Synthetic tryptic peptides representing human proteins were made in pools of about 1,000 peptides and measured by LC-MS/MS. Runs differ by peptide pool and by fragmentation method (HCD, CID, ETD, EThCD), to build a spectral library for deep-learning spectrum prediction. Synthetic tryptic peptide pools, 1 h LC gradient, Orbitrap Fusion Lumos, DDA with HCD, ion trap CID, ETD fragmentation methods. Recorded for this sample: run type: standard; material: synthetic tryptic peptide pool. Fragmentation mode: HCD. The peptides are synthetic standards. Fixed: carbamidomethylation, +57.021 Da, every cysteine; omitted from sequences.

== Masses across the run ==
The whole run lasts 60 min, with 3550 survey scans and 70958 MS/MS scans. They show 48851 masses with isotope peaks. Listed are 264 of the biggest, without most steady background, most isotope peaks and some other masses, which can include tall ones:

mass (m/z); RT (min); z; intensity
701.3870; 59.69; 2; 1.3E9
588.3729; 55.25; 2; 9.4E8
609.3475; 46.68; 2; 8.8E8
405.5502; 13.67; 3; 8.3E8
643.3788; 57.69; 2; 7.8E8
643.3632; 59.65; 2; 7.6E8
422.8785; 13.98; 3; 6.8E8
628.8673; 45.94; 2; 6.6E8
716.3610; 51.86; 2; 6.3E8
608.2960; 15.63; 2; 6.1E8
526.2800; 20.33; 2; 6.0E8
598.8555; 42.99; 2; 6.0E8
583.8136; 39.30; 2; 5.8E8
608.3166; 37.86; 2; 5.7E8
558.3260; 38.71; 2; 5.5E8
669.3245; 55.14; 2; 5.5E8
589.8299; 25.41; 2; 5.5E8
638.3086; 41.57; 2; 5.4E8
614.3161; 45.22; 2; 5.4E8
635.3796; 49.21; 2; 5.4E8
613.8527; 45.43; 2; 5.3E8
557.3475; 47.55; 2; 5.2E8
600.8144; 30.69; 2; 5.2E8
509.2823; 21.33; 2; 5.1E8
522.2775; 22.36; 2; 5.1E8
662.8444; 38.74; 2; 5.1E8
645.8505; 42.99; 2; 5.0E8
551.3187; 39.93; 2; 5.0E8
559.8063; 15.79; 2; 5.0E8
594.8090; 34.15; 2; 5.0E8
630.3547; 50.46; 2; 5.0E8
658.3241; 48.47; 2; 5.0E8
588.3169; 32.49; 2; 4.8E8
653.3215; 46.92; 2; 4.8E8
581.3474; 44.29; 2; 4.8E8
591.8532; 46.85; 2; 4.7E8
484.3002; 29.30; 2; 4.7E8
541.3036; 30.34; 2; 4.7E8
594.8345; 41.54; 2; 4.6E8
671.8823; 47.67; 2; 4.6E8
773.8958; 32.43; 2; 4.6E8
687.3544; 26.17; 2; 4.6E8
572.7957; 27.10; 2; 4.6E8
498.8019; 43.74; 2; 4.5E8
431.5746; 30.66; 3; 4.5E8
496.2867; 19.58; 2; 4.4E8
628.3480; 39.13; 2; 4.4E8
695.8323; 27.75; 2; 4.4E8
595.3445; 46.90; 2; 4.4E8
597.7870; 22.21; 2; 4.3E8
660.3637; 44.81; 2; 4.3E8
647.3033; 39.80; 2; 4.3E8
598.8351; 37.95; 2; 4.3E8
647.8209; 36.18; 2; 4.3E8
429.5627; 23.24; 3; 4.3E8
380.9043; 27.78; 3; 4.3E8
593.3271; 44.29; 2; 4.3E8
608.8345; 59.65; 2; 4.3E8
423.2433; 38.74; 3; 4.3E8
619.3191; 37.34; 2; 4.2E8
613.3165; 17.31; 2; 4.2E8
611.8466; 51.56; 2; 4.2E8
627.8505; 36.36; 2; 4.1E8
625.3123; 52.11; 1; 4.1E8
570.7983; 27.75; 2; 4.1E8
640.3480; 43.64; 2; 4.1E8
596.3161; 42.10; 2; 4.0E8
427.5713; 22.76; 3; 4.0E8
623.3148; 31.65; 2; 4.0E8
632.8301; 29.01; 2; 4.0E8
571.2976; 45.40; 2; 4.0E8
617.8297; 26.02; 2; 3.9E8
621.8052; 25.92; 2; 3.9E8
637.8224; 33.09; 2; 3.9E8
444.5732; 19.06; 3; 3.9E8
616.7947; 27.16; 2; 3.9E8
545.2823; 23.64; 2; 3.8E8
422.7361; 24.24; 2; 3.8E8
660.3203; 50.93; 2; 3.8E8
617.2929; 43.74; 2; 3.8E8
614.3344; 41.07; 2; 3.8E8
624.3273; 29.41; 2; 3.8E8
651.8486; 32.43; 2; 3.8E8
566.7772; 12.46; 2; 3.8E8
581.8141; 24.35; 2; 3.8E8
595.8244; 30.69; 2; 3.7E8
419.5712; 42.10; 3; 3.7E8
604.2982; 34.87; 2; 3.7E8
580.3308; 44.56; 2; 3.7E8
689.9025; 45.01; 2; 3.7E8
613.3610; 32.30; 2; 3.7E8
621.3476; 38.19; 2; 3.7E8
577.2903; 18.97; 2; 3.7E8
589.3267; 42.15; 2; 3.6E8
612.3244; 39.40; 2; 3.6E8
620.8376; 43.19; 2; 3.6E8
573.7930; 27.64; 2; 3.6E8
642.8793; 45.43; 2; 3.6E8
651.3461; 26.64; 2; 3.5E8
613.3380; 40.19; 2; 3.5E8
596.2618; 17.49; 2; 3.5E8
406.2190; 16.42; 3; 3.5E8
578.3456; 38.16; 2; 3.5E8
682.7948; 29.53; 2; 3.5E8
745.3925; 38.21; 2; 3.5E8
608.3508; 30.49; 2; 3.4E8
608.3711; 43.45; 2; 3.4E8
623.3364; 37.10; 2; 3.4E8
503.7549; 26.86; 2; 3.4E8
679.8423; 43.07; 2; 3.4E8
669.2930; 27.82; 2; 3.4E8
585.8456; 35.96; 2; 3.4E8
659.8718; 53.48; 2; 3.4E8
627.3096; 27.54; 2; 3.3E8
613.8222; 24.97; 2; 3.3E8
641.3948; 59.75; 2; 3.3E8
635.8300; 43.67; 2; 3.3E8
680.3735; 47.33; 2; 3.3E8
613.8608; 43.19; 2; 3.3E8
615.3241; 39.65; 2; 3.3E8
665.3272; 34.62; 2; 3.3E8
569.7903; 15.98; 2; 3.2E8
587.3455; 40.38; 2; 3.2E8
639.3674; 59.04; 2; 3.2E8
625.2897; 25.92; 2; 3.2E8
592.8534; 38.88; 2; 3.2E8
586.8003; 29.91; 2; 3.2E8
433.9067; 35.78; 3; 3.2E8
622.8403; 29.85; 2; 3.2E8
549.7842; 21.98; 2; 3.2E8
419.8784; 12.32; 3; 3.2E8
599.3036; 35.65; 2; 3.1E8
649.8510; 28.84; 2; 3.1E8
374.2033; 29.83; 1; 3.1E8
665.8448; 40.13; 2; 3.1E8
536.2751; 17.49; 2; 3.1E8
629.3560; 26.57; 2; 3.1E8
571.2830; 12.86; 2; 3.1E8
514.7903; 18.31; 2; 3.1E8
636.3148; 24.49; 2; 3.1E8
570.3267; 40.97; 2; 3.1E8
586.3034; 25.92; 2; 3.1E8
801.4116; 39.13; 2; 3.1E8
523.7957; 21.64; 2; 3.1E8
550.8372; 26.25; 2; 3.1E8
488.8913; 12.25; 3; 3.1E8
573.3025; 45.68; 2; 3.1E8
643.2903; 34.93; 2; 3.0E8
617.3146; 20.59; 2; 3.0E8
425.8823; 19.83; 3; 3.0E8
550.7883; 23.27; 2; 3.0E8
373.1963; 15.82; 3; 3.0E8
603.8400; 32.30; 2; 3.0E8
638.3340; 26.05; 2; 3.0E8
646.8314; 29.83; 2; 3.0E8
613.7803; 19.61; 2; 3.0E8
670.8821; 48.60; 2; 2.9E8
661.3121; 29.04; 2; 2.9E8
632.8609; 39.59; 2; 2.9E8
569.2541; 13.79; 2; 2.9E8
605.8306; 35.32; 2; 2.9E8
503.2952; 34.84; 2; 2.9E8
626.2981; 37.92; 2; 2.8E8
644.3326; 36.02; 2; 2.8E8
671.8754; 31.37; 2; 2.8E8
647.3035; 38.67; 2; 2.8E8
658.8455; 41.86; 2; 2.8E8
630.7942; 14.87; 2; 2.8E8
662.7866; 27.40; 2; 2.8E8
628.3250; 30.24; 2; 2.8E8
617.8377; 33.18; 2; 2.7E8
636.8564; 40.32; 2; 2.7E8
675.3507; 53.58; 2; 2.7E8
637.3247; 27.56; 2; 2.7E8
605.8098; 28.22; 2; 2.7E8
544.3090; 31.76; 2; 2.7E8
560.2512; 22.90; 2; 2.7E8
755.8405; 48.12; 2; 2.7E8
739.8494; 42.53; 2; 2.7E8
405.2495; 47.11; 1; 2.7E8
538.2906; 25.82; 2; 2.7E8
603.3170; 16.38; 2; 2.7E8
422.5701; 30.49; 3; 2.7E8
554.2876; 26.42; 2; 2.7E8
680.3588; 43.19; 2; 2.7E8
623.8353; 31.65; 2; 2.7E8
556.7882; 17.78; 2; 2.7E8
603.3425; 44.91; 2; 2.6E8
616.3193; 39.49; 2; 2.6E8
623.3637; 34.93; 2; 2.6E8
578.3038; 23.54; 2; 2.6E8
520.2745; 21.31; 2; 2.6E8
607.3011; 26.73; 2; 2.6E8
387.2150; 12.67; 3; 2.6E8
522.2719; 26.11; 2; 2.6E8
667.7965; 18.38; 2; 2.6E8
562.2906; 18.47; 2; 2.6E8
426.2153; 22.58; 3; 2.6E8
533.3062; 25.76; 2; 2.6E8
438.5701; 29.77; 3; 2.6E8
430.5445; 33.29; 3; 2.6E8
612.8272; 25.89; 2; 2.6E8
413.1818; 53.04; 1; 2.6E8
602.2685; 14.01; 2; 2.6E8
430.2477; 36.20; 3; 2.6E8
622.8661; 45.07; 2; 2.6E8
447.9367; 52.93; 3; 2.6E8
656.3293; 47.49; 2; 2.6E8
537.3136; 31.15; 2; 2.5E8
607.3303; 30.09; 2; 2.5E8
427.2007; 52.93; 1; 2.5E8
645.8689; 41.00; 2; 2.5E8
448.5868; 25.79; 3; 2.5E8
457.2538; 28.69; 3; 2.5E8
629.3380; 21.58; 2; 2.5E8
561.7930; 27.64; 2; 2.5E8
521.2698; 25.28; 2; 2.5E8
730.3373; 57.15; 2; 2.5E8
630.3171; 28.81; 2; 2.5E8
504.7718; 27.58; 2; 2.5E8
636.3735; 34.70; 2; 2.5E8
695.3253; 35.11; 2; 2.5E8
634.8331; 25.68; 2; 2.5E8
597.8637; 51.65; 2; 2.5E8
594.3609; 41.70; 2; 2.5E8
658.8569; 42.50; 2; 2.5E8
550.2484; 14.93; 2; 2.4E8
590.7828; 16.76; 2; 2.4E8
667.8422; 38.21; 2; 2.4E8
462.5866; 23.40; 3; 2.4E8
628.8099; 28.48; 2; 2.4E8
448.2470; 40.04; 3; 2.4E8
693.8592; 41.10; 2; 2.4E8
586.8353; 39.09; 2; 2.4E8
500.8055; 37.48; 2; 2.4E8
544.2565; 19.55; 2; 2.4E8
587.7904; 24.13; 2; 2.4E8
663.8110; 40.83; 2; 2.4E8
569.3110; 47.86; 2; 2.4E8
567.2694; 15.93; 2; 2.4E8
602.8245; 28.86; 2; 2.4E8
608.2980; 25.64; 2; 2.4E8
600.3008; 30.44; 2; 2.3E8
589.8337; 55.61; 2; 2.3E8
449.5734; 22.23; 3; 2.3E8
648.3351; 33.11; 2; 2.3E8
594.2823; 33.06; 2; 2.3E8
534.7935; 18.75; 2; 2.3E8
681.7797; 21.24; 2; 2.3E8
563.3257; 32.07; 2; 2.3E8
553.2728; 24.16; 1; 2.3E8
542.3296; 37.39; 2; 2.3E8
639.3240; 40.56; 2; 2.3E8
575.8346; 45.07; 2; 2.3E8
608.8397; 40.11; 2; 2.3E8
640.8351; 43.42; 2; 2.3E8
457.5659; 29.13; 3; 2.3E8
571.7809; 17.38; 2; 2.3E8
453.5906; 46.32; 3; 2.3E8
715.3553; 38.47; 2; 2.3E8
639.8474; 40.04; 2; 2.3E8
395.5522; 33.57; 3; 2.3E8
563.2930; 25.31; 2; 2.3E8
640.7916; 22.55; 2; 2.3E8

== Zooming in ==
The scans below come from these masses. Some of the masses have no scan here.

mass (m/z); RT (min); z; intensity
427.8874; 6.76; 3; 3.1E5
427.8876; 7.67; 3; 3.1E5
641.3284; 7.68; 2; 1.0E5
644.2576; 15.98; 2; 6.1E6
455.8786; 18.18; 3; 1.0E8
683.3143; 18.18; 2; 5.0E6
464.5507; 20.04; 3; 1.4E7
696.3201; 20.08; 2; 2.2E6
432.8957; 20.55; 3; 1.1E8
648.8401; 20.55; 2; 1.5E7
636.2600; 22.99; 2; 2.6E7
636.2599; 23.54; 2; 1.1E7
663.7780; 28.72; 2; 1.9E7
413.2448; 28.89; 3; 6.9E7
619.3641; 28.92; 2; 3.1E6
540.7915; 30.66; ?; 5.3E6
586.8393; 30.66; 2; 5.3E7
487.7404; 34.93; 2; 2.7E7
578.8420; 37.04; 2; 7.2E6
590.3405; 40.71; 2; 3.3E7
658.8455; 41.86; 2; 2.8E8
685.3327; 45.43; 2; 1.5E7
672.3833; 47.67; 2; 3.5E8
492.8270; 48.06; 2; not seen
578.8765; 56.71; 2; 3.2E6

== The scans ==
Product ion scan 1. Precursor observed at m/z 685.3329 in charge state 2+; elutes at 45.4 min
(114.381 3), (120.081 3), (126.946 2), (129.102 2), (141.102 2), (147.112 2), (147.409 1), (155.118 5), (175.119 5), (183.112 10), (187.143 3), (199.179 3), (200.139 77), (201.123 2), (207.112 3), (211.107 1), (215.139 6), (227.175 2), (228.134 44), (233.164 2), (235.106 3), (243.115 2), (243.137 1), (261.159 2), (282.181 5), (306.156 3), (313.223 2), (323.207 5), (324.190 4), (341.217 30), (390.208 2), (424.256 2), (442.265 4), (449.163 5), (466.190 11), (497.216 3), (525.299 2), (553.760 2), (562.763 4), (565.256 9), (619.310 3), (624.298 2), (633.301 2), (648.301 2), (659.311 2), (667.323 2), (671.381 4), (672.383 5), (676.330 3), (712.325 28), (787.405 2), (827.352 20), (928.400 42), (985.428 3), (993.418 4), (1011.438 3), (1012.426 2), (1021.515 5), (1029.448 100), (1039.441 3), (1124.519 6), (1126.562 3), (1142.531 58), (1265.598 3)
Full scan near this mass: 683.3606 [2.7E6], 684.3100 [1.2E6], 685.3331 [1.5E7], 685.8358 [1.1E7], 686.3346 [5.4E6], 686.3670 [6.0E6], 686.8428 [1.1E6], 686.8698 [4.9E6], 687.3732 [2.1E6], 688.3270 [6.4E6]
Proposed peptide: NLLTTDFVCMR
ID confidence: high
Ions assigned: immonium F = 120.081, y1 = 175.119, internal LT-CO = 187.143, internal LL-CO = 199.179, a2 = 200.139, b2-NH3 = 211.107, internal LT = 215.139, internal LL = 227.175, b2 = 228.134, y2 = 306.156, a3 = 313.223, b3-H2O = 323.207, b3-NH3 = 324.190, b3 = 341.217, b4-H2O = 424.256, b4 = 442.265, y3-NH3 = 449.163, y3 = 466.190, b5-H2O = 525.299, y9-H2O++ = 562.763, y4 = 565.256, y10-H2O++ = 619.310, precursor-H2O++ = 676.330, y5 = 712.325, y6 = 827.352, y7 = 928.400, y8-H2O = 1011.438, y8-NH3 = 1012.426, y8 = 1029.448, y9-H2O = 1124.519, y9 = 1142.531

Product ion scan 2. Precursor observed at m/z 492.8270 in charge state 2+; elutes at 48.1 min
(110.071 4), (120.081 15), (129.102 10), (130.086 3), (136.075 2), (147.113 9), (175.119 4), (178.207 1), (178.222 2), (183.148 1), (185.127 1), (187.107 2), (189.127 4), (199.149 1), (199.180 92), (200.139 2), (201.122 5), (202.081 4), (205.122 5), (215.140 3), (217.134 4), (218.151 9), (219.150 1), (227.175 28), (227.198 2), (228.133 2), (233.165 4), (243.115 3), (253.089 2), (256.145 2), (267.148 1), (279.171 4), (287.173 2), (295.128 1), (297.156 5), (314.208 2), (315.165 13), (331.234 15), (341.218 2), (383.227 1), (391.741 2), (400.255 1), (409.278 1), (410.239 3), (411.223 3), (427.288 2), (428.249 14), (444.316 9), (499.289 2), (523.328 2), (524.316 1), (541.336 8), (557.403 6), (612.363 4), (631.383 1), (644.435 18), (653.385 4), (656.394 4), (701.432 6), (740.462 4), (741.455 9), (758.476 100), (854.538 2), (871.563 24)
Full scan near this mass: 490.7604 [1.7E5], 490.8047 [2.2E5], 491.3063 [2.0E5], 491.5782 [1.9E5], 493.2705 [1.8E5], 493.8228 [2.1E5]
Proposed peptide: LLNSLILAK
ID confidence: high
Ions assigned: y1-H2O = 129.102, y1-NH3 = 130.086, y1 = 147.113, internal LA = 185.127, a2 = 199.180, y2-H2O = 200.139, y2-NH3 = 201.122, internal NS = 202.081, y2 = 218.151, y2 13C = 219.150, b2 = 227.175, internal LN = 228.133, internal LNS-H2O = 297.156, y3-NH3 = 314.208, internal LNS = 315.165, y3 = 331.234, b3 = 341.218, a4 = 400.255, b4-H2O = 410.239, b4-NH3 = 411.223, y4-NH3 = 427.288, b4 = 428.249, y4 = 444.316, b5-H2O = 523.328, b5 = 541.336, y5 = 557.403, y6 = 644.435, y7-H2O = 740.462, y7-NH3 = 741.455, y7 = 758.476, y8-NH3 = 854.538, y8 = 871.563

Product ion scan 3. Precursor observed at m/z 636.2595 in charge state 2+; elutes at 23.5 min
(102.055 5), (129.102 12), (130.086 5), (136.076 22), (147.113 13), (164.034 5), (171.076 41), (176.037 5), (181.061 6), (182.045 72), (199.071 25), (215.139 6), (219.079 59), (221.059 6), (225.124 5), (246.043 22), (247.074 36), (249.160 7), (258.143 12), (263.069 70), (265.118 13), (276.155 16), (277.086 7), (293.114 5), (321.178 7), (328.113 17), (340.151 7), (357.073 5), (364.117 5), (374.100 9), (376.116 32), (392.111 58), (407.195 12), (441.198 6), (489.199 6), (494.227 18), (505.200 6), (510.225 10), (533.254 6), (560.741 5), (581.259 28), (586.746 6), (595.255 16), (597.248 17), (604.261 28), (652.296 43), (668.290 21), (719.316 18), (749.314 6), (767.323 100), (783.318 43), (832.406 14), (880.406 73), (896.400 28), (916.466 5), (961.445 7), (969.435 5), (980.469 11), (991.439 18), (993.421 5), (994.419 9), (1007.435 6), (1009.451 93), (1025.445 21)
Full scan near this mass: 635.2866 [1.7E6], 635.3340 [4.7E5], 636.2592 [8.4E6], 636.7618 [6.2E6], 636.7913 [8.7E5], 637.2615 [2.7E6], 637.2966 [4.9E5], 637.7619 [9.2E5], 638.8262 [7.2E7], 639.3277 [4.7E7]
Proposed peptide: DM(ox)ELDASSMEK
ID confidence: high
Ions assigned: immonium E = 102.055, y1-H2O = 129.102, y1-NH3 = 130.086, y1 = 147.113, b2-CH4SO = 199.071, internal SM = 219.079, y2-H2O = 258.143, b2 = 263.069, y2 = 276.155, internal M(ox)E = 277.086, b3-CH4SO = 328.113, a3 = 364.117, b3-H2O = 374.100, b3 = 392.111, y3 = 407.195, b4-CH4SO = 441.198, y4 = 494.227, b4 = 505.200, y5 = 581.259, precursor-CH4SO++ = 604.261, y6 = 652.296, y7-H2O = 749.314, y7 = 767.323, y8 = 880.406, y9-H2O = 991.439, y9 = 1009.451

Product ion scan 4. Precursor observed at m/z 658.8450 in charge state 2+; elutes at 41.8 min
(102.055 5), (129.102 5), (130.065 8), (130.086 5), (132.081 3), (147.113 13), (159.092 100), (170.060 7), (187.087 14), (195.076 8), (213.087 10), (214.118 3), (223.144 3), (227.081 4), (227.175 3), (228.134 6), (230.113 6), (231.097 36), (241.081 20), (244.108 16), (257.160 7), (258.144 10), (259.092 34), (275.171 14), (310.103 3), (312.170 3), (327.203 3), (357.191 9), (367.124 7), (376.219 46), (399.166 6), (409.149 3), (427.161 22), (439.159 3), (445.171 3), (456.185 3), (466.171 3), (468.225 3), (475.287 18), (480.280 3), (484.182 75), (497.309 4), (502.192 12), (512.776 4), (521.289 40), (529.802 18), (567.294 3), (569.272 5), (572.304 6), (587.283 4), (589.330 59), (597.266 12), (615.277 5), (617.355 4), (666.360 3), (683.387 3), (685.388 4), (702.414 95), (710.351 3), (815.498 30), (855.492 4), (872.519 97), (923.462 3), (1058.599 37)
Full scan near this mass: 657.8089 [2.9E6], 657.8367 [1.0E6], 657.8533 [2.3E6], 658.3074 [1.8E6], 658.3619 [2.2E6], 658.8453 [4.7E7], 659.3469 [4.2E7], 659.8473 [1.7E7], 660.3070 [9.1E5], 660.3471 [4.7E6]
Proposed peptide: EEWGLLNVTQK
ID confidence: high
Ions assigned: a1 = 102.055, y1-H2O = 129.102, y1-NH3 = 130.086, y1 = 147.113, immonium W = 159.092, internal NV = 214.118, internal LL = 227.175, internal LN = 228.134, internal TQ = 230.113, a2 = 231.097, b2-H2O = 241.081, internal WG = 244.108, y2-H2O = 257.160, y2-NH3 = 258.144, b2 = 259.092, y2 = 275.171, internal LNV = 327.203, internal WGL = 357.191, y3 = 376.219, b3-H2O = 427.161, b3 = 445.171, y4 = 475.287, b4-H2O = 484.182, b4 = 502.192, y9-NH3++ = 521.289, y9++ = 529.802, y5-NH3 = 572.304, a5 = 587.283, y5 = 589.330, b5-H2O = 597.266, b5 = 615.277, y6-NH3 = 685.388, y6 = 702.414, b6-H2O = 710.351, y7 = 815.498, y8-NH3 = 855.492, y8 = 872.519, b8-H2O = 923.462, y9 = 1058.599

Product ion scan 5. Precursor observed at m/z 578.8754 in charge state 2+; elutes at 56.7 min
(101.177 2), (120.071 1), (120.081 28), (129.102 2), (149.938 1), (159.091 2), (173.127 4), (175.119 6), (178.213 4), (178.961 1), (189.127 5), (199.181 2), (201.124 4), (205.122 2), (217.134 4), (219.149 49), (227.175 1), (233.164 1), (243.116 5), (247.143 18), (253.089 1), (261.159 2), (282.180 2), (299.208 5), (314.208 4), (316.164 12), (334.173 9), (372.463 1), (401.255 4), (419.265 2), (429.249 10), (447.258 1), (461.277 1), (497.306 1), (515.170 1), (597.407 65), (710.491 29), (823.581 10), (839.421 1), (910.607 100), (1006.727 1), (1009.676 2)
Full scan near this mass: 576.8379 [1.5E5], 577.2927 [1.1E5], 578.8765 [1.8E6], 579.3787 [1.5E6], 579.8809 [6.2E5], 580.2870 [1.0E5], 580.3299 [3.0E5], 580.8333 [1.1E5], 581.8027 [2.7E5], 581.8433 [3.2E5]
Proposed peptide: FVSILPVILR
ID confidence: high
Ions assigned: immonium F = 120.081, internal SI-CO = 173.127, y1 = 175.119, internal IL-CO = 199.181, internal SI = 201.124, a2 = 219.149, internal IL = 227.175, b2 = 247.143, y5++ = 299.208, internal SIL = 314.208, b3-H2O = 316.164, b3 = 334.173, a4 = 419.265, b4-H2O = 429.249, b4 = 447.258, y5 = 597.407, y6 = 710.491, y7 = 823.581, y8 = 910.607, y9 = 1009.676

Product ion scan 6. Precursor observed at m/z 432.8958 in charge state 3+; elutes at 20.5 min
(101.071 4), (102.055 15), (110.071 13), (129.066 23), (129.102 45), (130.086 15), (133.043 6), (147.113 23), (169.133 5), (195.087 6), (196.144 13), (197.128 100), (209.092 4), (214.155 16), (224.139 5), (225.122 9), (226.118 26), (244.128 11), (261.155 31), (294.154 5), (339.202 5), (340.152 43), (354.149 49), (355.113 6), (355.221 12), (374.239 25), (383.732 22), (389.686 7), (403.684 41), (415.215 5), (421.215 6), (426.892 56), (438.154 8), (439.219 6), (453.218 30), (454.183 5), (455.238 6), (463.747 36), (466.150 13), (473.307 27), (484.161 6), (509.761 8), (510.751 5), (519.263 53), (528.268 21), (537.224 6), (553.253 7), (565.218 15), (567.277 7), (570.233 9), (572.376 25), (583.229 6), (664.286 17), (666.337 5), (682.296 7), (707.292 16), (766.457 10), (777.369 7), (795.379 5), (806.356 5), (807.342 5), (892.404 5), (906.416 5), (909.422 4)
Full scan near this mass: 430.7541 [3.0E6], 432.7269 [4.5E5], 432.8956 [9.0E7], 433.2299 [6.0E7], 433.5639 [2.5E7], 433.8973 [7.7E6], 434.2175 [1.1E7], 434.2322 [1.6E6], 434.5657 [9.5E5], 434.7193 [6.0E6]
Proposed peptide: QIECGHVVLNK
ID confidence: high
Ions assigned: a1 = 101.071, immonium E = 102.055, immonium H = 110.071, y1-H2O = 129.102, y1-NH3 = 130.086, immonium C(cam) = 133.043, y1 = 147.113, internal GH = 195.087, a2 = 214.155, b2-H2O = 224.139, b2-NH3 = 225.122, y2-NH3 = 244.128, y2 = 261.155, internal GHV = 294.154, b6-H2O++ = 354.149, internal CGH = 355.113, y6++ = 355.221, y3 = 374.239, y7++ = 383.732, b7-H2O++ = 403.684, precursor-H2O+++ = 426.892, b8-H2O++ = 453.218, internal CGHV = 454.183, y8-NH3++ = 455.238, y8++ = 463.747, y4 = 473.307, internal ECGH = 484.161, b9-H2O++ = 509.761, y9-H2O++ = 519.263, y9++ = 528.268, b10-NH3++ = 567.277, b5-H2O = 570.233, y5 = 572.376, b6-H2O = 707.292, y7 = 766.457, b7-H2O = 806.356, b7-NH3 = 807.342, b8-NH3 = 906.416

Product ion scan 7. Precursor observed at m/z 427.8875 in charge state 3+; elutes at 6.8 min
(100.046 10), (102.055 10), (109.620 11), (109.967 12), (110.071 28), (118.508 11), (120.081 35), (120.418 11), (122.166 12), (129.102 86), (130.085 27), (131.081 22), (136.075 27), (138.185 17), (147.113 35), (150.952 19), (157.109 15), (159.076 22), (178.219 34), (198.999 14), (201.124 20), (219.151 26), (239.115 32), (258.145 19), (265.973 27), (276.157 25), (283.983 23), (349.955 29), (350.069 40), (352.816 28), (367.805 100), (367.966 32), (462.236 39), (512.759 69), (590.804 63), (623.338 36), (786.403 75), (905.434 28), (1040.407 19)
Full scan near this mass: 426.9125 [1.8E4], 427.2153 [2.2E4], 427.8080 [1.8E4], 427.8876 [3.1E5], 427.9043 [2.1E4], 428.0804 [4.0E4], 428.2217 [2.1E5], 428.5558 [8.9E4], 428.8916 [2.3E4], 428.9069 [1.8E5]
Proposed peptide: TGVTHYFSLEK
ID confidence: high
Ions assigned: immonium E = 102.055, immonium H = 110.071, immonium F = 120.081, y1-H2O = 129.102, y1-NH3 = 130.085, a2 = 131.081, immonium Y = 136.075, y1 = 147.113, b2 = 159.076, internal VT = 201.124, internal TH = 239.115, b3 = 258.145, y2 = 276.157, y7++ = 462.236, y8++ = 512.759, y10++ = 590.804, y5 = 623.338, y6 = 786.403

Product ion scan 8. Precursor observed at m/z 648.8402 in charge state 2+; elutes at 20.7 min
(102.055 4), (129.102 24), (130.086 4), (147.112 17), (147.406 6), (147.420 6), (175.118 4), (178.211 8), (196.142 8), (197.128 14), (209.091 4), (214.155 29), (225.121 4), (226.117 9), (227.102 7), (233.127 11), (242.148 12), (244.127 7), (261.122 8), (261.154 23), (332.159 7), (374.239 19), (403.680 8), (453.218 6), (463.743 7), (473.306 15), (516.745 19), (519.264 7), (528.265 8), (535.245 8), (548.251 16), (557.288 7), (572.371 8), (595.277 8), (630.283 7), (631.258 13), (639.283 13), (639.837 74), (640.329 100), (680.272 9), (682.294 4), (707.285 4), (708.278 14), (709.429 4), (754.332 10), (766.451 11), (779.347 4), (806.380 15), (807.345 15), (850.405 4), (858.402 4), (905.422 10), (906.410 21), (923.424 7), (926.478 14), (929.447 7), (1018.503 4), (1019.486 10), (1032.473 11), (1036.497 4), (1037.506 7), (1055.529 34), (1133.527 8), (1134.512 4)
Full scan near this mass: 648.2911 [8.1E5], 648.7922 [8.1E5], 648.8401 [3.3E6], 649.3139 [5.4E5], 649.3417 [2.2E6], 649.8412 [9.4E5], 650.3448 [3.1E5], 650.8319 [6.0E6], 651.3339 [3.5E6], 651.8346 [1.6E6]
The same neutral mass as scan 6, in a different charge state and at about the same time. The peaks in common include that scan's y1, y2, y3, y4, y5, y7, y8++ and y9++.
Proposed peptide: QIECGHVVLNK
ID confidence: high
Ions assigned: immonium E = 102.055, y1-H2O = 129.102, y1-NH3 = 130.086, y1 = 147.112, a2 = 214.155, b2-NH3 = 225.121, b2 = 242.148, y2-NH3 = 244.127, y2 = 261.154, y3 = 374.239, b7-H2O++ = 403.680, b8-H2O++ = 453.218, y8++ = 463.743, y4 = 473.306, y9-H2O++ = 519.264, y9++ = 528.265, y5 = 572.371, precursor-H2O++ = 639.837, precursor-NH3++ = 640.329, b6-H2O = 707.285, b6-NH3 = 708.278, y6 = 709.429, y7 = 766.451, b7-NH3 = 807.345, b8-H2O = 905.422, b8-NH3 = 906.410, b8 = 923.424, y8 = 926.478, b9-H2O = 1018.503, b9-NH3 = 1019.486, b9 = 1036.497, y9-H2O = 1037.506, y9 = 1055.529, b10-NH3 = 1133.527, b10-NH3 13C = 1134.512

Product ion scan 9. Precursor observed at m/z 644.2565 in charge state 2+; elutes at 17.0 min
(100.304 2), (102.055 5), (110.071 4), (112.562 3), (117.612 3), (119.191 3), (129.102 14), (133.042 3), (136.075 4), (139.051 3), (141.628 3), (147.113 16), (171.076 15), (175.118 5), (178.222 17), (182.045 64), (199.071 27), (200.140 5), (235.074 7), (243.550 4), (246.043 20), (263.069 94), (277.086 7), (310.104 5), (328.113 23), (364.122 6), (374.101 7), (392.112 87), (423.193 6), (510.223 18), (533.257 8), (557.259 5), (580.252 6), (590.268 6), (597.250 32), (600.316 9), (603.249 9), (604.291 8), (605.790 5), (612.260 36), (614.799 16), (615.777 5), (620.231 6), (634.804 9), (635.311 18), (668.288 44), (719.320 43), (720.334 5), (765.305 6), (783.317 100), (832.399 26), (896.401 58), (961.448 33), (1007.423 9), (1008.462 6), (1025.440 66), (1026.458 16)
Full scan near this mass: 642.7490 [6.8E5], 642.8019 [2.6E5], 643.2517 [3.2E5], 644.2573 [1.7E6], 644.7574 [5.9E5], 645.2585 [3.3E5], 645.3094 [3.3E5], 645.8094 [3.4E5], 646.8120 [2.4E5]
Against scan 3, the neutral mass is about 15.99 Da heavier. Shared peaks include that scan's b2, b3 and y1. Shifted by that mass: that scan's y3 to 423.193, y4 to 510.223, y5 to 597.250, y6 to 668.288, y7 to 783.317.
Proposed peptide: DM(ox)ELDASSM(ox)EK
ID confidence: high
Ions assigned: immonium E = 102.055, y1-H2O = 129.102, y1 = 147.113, b2-CH4SO = 199.071, a2 = 235.074, b2 = 263.069, internal M(ox)E = 277.086, b3-CH4SO = 328.113, a3 = 364.122, b3-H2O = 374.101, b3 = 392.112, y3 = 423.193, y4 = 510.223, y5-CH4SO = 533.257, y5 = 597.250, y6-CH4SO = 604.291, precursor-CH4SO++ = 612.260, b5 = 620.231, y6 = 668.288, y7-CH4SO = 719.320, y7-CH4SO 13C = 720.334, y7-H2O = 765.305, y7 = 783.317, y8-CH4SO = 832.399, y8 = 896.401, y9-CH4SO = 961.448, y9-H2O = 1007.423, y9 = 1025.440, y9 13C = 1026.458

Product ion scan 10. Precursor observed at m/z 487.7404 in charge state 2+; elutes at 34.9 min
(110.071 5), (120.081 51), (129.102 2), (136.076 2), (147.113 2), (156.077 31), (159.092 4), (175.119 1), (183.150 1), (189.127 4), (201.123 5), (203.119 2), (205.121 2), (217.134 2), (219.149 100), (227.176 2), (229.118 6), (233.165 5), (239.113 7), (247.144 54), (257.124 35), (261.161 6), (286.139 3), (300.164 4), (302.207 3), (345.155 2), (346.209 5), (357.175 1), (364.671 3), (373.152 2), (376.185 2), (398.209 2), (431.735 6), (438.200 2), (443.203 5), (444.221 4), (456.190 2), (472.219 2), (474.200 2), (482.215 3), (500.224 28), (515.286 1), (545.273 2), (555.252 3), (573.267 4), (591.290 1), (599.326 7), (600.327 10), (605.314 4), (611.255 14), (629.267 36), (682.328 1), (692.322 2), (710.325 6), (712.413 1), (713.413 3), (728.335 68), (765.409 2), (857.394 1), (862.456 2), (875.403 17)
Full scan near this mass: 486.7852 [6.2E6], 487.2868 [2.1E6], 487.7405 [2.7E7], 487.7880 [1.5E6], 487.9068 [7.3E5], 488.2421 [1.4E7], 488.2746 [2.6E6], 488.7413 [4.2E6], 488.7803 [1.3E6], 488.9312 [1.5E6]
Proposed peptide: VFVEGWTH
ID confidence: high
Ions assigned: immonium H = 110.071, immonium F = 120.081, y1 = 156.077, immonium W = 159.092, internal VE-CO = 201.123, a2 = 219.149, internal VE = 229.118, y2-H2O = 239.113, b2 = 247.144, y2 = 257.124, internal VEG = 286.139, internal GWT = 345.155, b3 = 346.209, y6++ = 364.671, internal EGW = 373.152, internal FVE = 376.185, y3 = 443.203, internal VEGW = 472.219, internal EGWT = 474.200, y4-H2O = 482.215, y4 = 500.224, y5-H2O = 611.255, y5 = 629.267, y6-H2O = 710.325, y6 = 728.335, y7-H2O = 857.394, y7 = 875.403

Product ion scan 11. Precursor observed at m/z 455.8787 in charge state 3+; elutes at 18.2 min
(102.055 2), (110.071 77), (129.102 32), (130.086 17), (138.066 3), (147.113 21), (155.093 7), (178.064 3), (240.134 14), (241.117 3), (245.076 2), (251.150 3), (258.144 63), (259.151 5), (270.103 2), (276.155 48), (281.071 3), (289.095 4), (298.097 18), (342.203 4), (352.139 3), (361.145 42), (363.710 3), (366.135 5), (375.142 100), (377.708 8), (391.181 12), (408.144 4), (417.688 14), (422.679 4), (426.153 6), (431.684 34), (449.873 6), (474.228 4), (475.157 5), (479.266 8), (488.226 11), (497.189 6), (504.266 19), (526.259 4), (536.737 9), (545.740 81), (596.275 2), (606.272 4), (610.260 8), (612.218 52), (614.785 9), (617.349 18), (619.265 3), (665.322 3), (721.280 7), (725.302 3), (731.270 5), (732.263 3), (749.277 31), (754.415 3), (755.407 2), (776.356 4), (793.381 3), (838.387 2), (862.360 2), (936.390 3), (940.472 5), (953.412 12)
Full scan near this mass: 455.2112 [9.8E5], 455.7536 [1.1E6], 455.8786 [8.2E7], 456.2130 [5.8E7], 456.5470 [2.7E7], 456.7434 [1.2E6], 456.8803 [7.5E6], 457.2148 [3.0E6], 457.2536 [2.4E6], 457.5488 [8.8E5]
Proposed peptide: HCQADHLLDEK
ID confidence: high
Ions assigned: immonium E = 102.055, immonium H = 110.071, y1-H2O = 129.102, y1-NH3 = 130.086, y1 = 147.113, internal DE = 245.076, internal HL = 251.150, y2-H2O = 258.144, y2-H2O 13C = 259.151, a2 = 270.103, y2 = 276.155, internal CQ = 289.095, b2 = 298.097, internal LLD = 342.203, b6-H2O++ = 366.135, b6++ = 375.142, y6++ = 377.708, y3 = 391.181, b3-H2O = 408.144, b7-H2O++ = 422.679, b3 = 426.153, b7++ = 431.684, precursor-H2O+++ = 449.873, internal CQAD = 475.157, internal DHLL = 479.266, b8++ = 488.226, b4 = 497.189, y4 = 504.266, y9-NH3++ = 526.259, b9-H2O++ = 536.737, b9++ = 545.740, y10-NH3++ = 606.272, b10++ = 610.260, b5 = 612.218, y10++ = 614.785, y5 = 617.349, a6 = 721.280, b6-H2O = 731.270, b6-H2O 13C = 732.263, b6 = 749.277, y6 = 754.415, y6 13C = 755.407, b7 = 862.360, y8 = 940.472

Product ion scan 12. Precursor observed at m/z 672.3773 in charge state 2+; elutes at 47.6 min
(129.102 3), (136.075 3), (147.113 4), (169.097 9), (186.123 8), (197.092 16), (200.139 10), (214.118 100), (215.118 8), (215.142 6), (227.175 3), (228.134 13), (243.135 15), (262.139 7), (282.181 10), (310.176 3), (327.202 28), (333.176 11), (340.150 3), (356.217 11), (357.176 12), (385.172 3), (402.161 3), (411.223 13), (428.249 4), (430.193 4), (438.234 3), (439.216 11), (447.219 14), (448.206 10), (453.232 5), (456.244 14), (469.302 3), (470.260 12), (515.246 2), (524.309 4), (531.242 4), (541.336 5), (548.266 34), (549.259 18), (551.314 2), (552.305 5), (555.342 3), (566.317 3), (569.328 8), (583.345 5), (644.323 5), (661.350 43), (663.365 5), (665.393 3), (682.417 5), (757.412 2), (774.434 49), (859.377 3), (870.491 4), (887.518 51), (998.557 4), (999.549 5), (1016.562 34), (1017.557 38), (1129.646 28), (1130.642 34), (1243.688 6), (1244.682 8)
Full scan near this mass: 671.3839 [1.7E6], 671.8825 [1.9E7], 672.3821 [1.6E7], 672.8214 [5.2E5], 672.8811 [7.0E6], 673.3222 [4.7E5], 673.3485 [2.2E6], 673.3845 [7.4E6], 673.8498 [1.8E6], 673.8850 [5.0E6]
Proposed peptide: VNLELLLTNADK at M+1
ID confidence: fairly high
Ions assigned: y1-H2O = 129.102, y1 = 147.113, a2 = 186.123, b2-NH3 = 197.092, internal NL-CO = 200.139, b2 = 214.118, b2 13C = 215.118, internal LT = 215.142, internal LL = 227.175, internal NL = 228.134, internal LE = 243.135, y2 = 262.139, b3-NH3 = 310.176, b3 = 327.202, y3 = 333.176, internal LEL = 356.217, internal NLE = 357.176, internal TNAD = 402.161, a4 = 428.249, y4-NH3 = 430.193, b4-H2O = 438.234, b4-NH3 = 439.216, y4 = 447.219, b4 = 456.244, internal LELL = 469.302, internal NLEL = 470.260, y5-NH3 = 531.242, a5 = 541.336, y5 = 548.266, b5-H2O = 551.314, b5-NH3 = 552.305, b5 = 569.328, y6-NH3 = 644.323, y6 = 661.350, precursor-NH3++ = 663.365, b6 = 682.417, y7-NH3 = 757.412, y7 = 774.434, y8-NH3 = 870.491, y8 = 887.518, y9-H2O = 998.557, y9-H2O 13C = 999.549, y9 = 1016.562, y9 13C = 1017.557, y10 = 1129.646, y10 13C = 1130.642, y11 = 1243.688, y11 13C = 1244.682

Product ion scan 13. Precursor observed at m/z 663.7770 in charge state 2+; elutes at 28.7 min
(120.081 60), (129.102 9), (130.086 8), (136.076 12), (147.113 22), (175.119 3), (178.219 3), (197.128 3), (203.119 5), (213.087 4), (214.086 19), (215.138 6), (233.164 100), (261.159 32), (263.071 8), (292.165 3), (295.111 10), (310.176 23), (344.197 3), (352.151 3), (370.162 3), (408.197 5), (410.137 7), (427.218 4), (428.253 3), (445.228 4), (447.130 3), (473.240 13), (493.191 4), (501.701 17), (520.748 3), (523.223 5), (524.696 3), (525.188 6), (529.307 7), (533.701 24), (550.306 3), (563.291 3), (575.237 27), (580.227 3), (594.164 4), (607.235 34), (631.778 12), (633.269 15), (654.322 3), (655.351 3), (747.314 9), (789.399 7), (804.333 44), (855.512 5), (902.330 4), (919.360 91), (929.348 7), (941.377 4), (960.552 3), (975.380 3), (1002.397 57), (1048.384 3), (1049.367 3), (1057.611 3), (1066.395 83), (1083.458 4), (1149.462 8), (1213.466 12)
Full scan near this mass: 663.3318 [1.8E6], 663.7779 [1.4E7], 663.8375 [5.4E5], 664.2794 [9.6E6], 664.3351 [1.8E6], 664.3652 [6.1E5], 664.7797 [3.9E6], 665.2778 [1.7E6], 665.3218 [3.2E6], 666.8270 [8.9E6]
Proposed peptide: LFM(ox)DGNCYYK
ID confidence: high
Ions assigned: immonium F = 120.081, y1-H2O = 129.102, y1-NH3 = 130.086, immonium Y = 136.076, y1 = 147.113, a2 = 233.164, b2 = 261.159, internal M(ox)D = 263.071, y2-H2O = 292.165, internal FM(ox) = 295.111, y2 = 310.176, b3-CH4SO = 344.197, b3 = 408.197, internal FM(ox)D = 410.137, internal DGNC = 447.130, y3 = 473.240, y8-CH4SO++ = 501.701, b4 = 523.223, y8-H2O++ = 524.696, y8-NH3++ = 525.188, y8++ = 533.701, y9-CH4SO++ = 575.237, y9++ = 607.235, precursor-CH4SO++ = 631.778, y4 = 633.269, y5 = 747.314, y6 = 804.333, y7-NH3 = 902.330, y7 = 919.360, y8-CH4SO = 1002.397, y8-H2O = 1048.384, y8-NH3 = 1049.367, y8 = 1066.395, y9-CH4SO = 1149.462, y9 = 1213.466

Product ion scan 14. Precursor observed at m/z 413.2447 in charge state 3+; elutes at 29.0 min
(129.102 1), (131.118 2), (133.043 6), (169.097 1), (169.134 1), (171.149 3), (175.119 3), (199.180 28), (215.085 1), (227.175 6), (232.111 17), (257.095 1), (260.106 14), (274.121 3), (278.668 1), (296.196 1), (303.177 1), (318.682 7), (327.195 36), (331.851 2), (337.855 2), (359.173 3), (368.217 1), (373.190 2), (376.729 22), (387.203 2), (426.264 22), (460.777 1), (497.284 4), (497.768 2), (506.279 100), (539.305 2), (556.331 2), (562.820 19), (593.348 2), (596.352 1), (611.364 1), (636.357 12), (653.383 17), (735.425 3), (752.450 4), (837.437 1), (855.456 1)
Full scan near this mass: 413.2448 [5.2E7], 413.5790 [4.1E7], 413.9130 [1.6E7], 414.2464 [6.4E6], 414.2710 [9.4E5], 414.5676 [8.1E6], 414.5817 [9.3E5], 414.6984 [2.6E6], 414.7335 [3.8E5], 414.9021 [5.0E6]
Proposed peptide: LLCVVPPRAGR
ID confidence: high
Ions assigned: immonium C(cam) = 133.043, y1 = 175.119, a2 = 199.180, b2 = 227.175, internal CV-CO = 232.111, internal CV = 260.106, internal LC = 274.121, y5++ = 278.668, internal VVP = 296.196, y3 = 303.177, y6-NH3++ = 318.682, y6++ = 327.195, y9+++ = 337.855, internal CVV = 359.173, y7-NH3++ = 368.217, internal LCV = 373.190, y7++ = 376.729, b3 = 387.203, y8++ = 426.264, y9-NH3++ = 497.768, y9++ = 506.279, y5-NH3 = 539.305, y5 = 556.331, y10++ = 562.820, y6-NH3 = 636.357, y6 = 653.383, y7-NH3 = 735.425, y7 = 752.450

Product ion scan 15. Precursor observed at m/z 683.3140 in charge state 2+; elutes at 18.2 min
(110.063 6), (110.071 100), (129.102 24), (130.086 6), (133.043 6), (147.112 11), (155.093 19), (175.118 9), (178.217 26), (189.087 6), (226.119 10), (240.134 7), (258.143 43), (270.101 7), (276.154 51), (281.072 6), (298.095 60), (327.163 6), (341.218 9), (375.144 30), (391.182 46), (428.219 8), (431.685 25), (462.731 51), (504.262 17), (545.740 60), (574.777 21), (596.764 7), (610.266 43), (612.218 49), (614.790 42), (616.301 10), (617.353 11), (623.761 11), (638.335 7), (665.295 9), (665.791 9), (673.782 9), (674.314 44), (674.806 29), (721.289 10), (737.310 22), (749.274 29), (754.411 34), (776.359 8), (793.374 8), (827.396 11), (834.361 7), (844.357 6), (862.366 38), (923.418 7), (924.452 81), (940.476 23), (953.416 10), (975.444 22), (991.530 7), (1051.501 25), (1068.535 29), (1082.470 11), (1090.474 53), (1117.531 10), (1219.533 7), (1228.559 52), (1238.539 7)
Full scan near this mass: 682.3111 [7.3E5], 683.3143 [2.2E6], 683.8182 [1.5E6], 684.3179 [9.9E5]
Same neutral mass as scan 11, at another charge and at about the same time. Shared peaks include that scan's y1, y2, y3, y4, y5, y6, y8 and y10++.
Proposed peptide: HCQADHLLDEK
ID confidence: high
Ions assigned: immonium H = 110.071, y1-H2O = 129.102, y1-NH3 = 130.086, immonium C(cam) = 133.043, y1 = 147.112, y2-H2O = 258.143, a2 = 270.101, y2 = 276.154, b2 = 298.095, b6++ = 375.144, y3 = 391.182, b7++ = 431.685, y4 = 504.262, b9++ = 545.740, b10++ = 610.266, b5 = 612.218, y10++ = 614.790, y5 = 617.353, precursor-H2O++ = 674.314, precursor-NH3++ = 674.806, a6 = 721.289, b6 = 749.274, y6 = 754.411, a7 = 834.361, b7-H2O = 844.357, b7 = 862.366, y8 = 940.476, b8 = 975.444, y9-NH3 = 1051.501, y9 = 1068.535, b9 = 1090.474, b10 = 1219.533, y10 = 1228.559

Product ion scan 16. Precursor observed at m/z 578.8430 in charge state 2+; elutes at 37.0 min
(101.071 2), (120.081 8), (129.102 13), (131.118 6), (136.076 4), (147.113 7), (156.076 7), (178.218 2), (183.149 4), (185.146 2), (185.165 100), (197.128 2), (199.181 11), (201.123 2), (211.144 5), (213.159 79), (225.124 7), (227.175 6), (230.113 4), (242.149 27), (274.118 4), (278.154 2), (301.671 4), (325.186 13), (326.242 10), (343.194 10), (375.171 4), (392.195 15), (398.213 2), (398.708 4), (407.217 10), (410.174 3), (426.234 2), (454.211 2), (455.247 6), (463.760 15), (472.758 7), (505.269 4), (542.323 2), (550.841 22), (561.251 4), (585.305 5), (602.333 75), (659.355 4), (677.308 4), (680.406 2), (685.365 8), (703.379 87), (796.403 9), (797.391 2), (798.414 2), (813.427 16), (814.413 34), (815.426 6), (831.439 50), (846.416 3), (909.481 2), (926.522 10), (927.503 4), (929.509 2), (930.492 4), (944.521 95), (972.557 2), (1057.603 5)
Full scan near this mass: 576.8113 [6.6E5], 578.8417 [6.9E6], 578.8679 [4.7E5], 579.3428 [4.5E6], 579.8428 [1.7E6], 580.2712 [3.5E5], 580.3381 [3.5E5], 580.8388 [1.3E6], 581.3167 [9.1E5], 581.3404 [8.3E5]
Proposed peptide: VIIQTPINMK
ID confidence: high
Ions assigned: immonium Q = 101.071, y1-H2O = 129.102, y1 = 147.113, internal PI-CO = 183.149, a2 = 185.165, internal II-CO = 199.181, internal PI = 211.144, b2 = 213.159, internal II = 227.175, internal QT = 230.113, internal IQ = 242.149, y2 = 278.154, y5++ = 301.671, internal PIN = 325.186, b3 = 326.242, internal IQT = 343.194, y3-NH3 = 375.171, y3 = 392.195, y7-H2O++ = 407.217, internal TPIN = 426.234, y8-H2O++ = 463.760, y8++ = 472.758, y5-NH3 = 585.305, y5 = 602.333, y6-H2O = 685.365, y6 = 703.379, y7-H2O = 813.427, y7-NH3 = 814.413, y7-NH3 13C = 815.426, y7 = 831.439, y8-H2O = 926.522, y8-NH3 = 927.503, y8 = 944.521, y9 = 1057.603

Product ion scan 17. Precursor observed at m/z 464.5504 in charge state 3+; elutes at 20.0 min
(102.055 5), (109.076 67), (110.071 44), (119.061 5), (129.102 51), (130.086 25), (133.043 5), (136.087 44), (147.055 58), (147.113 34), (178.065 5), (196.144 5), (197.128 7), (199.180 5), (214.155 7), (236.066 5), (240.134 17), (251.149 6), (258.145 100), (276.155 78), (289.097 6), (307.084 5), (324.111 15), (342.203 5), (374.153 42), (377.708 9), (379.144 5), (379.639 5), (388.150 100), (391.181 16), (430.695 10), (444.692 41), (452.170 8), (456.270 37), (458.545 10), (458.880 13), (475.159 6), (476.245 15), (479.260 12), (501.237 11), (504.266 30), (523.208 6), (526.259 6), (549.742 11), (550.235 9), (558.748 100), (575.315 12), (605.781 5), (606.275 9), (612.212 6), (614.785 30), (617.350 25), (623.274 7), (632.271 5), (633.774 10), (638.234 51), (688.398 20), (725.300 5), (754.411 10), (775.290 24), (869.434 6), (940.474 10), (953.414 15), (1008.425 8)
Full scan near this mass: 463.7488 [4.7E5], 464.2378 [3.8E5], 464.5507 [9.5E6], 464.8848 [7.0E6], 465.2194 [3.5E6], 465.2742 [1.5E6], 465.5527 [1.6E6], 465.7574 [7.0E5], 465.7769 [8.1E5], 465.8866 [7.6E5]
Compared with scan 11, this peptide measures about 26.02 Da heavier. The peaks in common include that scan's y2, y3, y4, y5, y6, y6++, y8 and y10++. Shifted by that mass: scan 11's b2 to 324.111, b3 to 452.170, b4 to 523.208, b5 to 638.234, b6 to 775.290.
Proposed peptide: (+26)-HCQADHLLDEK
ID confidence: fairly high
Ions assigned: immonium E = 102.055, immonium H = 110.071, y1-H2O = 129.102, y1-NH3 = 130.086, immonium C(cam) = 133.043, a1 = 136.087, y1 = 147.113, internal HL = 251.149, y2-H2O = 258.145, y2 = 276.155, internal CQ = 289.097, b2 = 324.111, internal LLD = 342.203, y3-NH3 = 374.153, y6++ = 377.708, b6-H2O++ = 379.144, b6-NH3++ = 379.639, b6++ = 388.150, y3 = 391.181, b7++ = 444.692, b3 = 452.170, precursor-H2O+++ = 458.545, precursor-NH3+++ = 458.880, internal CQAD = 475.159, internal DHLL = 479.260, b8++ = 501.237, y4 = 504.266, b4 = 523.208, y9-NH3++ = 526.259, b9-H2O++ = 549.742, b9-NH3++ = 550.235, b9++ = 558.748, y10-H2O++ = 605.781, y10-NH3++ = 606.275, y10++ = 614.785, y5 = 617.350, b10++ = 623.274, b5 = 638.234, y6 = 754.411, b6 = 775.290, y7 = 869.434, y8 = 940.474

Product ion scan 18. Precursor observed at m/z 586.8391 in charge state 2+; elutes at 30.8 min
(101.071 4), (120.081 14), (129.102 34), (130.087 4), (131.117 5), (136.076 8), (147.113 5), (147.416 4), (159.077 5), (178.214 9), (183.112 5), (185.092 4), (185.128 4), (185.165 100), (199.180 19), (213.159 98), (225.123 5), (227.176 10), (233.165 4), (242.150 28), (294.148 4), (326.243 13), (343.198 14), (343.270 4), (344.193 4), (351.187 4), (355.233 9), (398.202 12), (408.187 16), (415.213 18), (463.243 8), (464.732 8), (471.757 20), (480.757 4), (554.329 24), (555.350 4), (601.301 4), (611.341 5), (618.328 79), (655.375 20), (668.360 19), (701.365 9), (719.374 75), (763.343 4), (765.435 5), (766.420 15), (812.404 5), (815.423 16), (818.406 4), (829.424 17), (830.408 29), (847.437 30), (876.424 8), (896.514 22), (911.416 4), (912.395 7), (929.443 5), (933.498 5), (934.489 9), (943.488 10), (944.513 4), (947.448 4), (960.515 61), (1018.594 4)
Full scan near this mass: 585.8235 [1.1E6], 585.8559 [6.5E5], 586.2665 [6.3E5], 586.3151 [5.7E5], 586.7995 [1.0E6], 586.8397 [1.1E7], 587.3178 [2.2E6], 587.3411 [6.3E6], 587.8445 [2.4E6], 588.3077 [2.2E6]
Compared with scan 16, this peptide measures about 15.99 Da heavier. Recurring here: scan 16's b2, b3 and y1. Moved by the same mass: scan 16's y2 to 294.148, y3 to 408.187, y5 to 618.328, y6 to 719.374, y7 to 847.437.
Proposed peptide: VIIQTPINM(ox)K
ID confidence: high
Ions assigned: immonium Q = 101.071, y1-H2O = 129.102, y1-NH3 = 130.087, y1 = 147.113, a2 = 185.165, internal II-CO = 199.180, b2 = 213.159, internal II = 227.176, internal IQ = 242.150, y2 = 294.148, b3 = 326.243, internal IQT = 343.198, y3-CH4SO = 344.193, y6-H2O++ = 351.187, internal IIQ = 355.233, y3 = 408.187, y7-H2O++ = 415.213, y8-H2O++ = 471.757, y8++ = 480.757, y5-CH4SO = 554.329, b5 = 555.350, y5-NH3 = 601.301, y5 = 618.328, y6-CH4SO = 655.375, y6-H2O = 701.365, y6 = 719.374, y7-H2O = 829.424, y7-NH3 = 830.408, y7 = 847.437, y8-CH4SO = 896.514, y8-NH3 = 943.488, y8 = 960.515

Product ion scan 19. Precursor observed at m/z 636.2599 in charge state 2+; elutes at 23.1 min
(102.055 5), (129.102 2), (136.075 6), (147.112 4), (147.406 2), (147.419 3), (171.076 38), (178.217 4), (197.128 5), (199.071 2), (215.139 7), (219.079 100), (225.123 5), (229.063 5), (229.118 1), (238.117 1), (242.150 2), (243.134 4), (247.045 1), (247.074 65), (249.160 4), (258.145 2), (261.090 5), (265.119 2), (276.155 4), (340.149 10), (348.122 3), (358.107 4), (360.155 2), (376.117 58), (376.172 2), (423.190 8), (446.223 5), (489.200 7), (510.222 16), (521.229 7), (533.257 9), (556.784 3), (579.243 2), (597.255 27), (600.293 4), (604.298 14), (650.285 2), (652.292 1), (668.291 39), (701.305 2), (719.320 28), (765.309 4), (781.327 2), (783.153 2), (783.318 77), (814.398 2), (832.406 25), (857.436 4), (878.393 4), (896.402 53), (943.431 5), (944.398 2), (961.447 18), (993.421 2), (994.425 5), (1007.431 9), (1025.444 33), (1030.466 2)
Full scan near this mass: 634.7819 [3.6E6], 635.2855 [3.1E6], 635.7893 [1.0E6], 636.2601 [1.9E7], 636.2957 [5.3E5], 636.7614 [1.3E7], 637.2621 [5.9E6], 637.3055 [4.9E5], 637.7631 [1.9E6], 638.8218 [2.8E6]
Against scan 9, the neutral mass is about 15.99 Da lighter. The peaks in common include that scan's y1, y3, y4, y5, y6, y7, y8 and y9. Shifted by that mass: that scan's b2 to 247.074, b3 to 376.117.
Proposed peptide: DMELDASSM(ox)EK
ID confidence: high
Ions assigned: immonium E = 102.055, y1-H2O = 129.102, y1 = 147.112, internal EL-CO = 215.139, a2 = 219.079, internal EL-H2O = 225.123, b2-H2O = 229.063, internal LD = 229.118, internal EL = 243.134, b2 = 247.074, y2-H2O = 258.145, internal ME = 261.090, y2 = 276.155, a3 = 348.122, b3-H2O = 358.107, b3 = 376.117, y3 = 423.190, y4-CH4SO = 446.223, b4 = 489.200, y4 = 510.222, y5-CH4SO = 533.257, y5-H2O = 579.243, y5 = 597.255, y6-CH4SO = 604.298, y6-H2O = 650.285, y6 = 668.291, y7-CH4SO = 719.320, y7-H2O = 765.309, y7 = 783.318, y8-CH4SO = 832.406, y8-H2O = 878.393, y8 = 896.402, y9-CH4SO = 961.447, y9-H2O = 1007.431, y9 = 1025.444

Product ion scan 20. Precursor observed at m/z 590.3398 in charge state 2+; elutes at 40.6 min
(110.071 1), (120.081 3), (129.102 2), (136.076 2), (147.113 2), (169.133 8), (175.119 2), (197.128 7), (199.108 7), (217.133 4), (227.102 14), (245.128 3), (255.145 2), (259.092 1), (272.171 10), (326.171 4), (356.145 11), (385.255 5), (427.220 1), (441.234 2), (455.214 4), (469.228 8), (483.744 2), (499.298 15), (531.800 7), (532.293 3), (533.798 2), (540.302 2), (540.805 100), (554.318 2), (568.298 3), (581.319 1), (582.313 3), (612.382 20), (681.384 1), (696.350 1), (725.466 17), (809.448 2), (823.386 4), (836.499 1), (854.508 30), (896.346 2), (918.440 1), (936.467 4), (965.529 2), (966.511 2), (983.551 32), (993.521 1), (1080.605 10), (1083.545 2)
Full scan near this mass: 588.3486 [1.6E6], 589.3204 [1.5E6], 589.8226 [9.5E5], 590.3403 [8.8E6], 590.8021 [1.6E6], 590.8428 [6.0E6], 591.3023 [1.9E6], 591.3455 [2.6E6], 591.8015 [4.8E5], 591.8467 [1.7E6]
Proposed peptide: VPEELLNLPR
ID confidence: high
Ions assigned: a2 = 169.133, y1 = 175.119, b2 = 197.128, internal PE-CO = 199.108, internal PE = 227.102, y2-NH3 = 255.145, internal EE = 259.092, y2 = 272.171, b3 = 326.171, internal PEE = 356.145, y3 = 385.255, a4 = 427.220, b4 = 455.214, internal PEEL = 469.228, y4 = 499.298, y9-H2O++ = 531.800, y9-NH3++ = 532.293, a5 = 540.302, y9++ = 540.805, b5 = 568.298, internal PEELL = 582.313, y5 = 612.382, b6 = 681.384, internal PEELLN = 696.350, y6 = 725.466, y7-H2O = 836.499, y7 = 854.508, y8 = 983.551, y9 = 1080.605

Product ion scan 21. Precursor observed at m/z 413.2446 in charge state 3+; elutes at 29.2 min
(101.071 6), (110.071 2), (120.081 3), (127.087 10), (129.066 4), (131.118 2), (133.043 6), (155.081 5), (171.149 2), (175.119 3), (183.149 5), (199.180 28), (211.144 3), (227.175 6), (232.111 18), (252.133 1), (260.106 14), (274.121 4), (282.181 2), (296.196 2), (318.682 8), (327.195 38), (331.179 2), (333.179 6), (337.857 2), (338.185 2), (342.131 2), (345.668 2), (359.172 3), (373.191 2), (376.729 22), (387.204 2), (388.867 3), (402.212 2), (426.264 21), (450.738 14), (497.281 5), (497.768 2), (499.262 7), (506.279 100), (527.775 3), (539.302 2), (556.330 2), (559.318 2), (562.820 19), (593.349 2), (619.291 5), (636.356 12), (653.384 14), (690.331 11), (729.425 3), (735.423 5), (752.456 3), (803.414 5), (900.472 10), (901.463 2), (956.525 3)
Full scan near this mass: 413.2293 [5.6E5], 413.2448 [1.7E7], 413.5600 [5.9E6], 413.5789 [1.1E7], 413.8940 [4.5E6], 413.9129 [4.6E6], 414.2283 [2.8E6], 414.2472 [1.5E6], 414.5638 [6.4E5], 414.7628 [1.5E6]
Same precursor as scan 14 and at about the same time. The peaks in common include that scan's y6, y6++, y7, y7++, y8++, y9++, y9+++ and y10++.
Proposed peptide: LLCVVPPRAGR
ID confidence: high
Ions assigned: internal AG-CO = 101.071, internal AG = 129.066, immonium C(cam) = 133.043, y1 = 175.119, a2 = 199.180, b2 = 227.175, internal CV-CO = 232.111, internal CV = 260.106, internal LC = 274.121, internal VVP = 296.196, y6-NH3++ = 318.682, y6++ = 327.195, y9+++ = 337.857, y9+++ 13C = 338.185, internal CVV = 359.172, internal LCV = 373.191, y7++ = 376.729, b3 = 387.204, y8++ = 426.264, y9-NH3++ = 497.768, y9++ = 506.279, y5-NH3 = 539.302, y5 = 556.330, y10++ = 562.820, y6-NH3 = 636.356, y6 = 653.384, y7-NH3 = 735.423, y7 = 752.456

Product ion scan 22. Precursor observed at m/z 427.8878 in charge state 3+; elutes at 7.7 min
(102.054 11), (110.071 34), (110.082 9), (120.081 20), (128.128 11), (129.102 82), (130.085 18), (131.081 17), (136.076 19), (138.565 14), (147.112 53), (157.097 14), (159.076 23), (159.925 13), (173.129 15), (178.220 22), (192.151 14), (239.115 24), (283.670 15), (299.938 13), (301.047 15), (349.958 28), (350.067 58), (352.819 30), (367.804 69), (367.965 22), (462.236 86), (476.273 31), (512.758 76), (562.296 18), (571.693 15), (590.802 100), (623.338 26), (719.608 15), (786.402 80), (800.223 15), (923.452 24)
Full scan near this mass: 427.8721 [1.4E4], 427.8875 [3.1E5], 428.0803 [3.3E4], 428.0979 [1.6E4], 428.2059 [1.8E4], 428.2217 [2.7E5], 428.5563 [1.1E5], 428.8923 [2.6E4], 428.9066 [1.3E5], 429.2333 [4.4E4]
The same precursor as scan 7. Shared peaks include scan 7's b2, y1, y5, y6, y7++, y8++ and y10++.
Proposed peptide: TGVTHYFSLEK
ID confidence: high
Ions assigned: immonium E = 102.054, immonium H = 110.071, immonium F = 120.081, y1-H2O = 129.102, y1-NH3 = 130.085, a2 = 131.081, immonium Y = 136.076, y1 = 147.112, internal GV = 157.097, b2 = 159.076, internal TH = 239.115, y7++ = 462.236, y4 = 476.273, y8++ = 512.758, y9++ = 562.296, y10++ = 590.802, y5 = 623.338, y6 = 786.402, y7 = 923.452

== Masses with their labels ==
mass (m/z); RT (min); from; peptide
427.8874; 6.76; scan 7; TGVTHYFSLEK
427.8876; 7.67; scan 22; TGVTHYFSLEK
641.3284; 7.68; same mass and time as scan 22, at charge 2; TGVTHYFSLEK
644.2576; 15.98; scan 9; DM(ox)ELDASSM(ox)EK
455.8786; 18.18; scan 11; HCQADHLLDEK
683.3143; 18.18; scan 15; HCQADHLLDEK
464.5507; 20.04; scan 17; (+26)-HCQADHLLDEK
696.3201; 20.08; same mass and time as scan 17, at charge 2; (+26)-HCQADHLLDEK
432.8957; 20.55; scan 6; QIECGHVVLNK
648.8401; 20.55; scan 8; QIECGHVVLNK
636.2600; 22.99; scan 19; DMELDASSM(ox)EK
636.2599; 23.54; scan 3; DM(ox)ELDASSMEK
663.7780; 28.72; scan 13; LFM(ox)DGNCYYK
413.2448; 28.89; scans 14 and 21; LLCVVPPRAGR
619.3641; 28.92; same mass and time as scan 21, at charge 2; LLCVVPPRAGR
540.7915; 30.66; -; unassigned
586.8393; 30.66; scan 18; VIIQTPINM(ox)K
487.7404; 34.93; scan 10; VFVEGWTH
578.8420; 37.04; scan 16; VIIQTPINMK
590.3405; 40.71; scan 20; VPEELLNLPR
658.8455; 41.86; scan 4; EEWGLLNVTQK
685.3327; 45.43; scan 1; NLLTTDFVCMR
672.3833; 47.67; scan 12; VNLELLLTNADK at M+1
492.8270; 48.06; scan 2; LLNSLILAK
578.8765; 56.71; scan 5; FVSILPVILR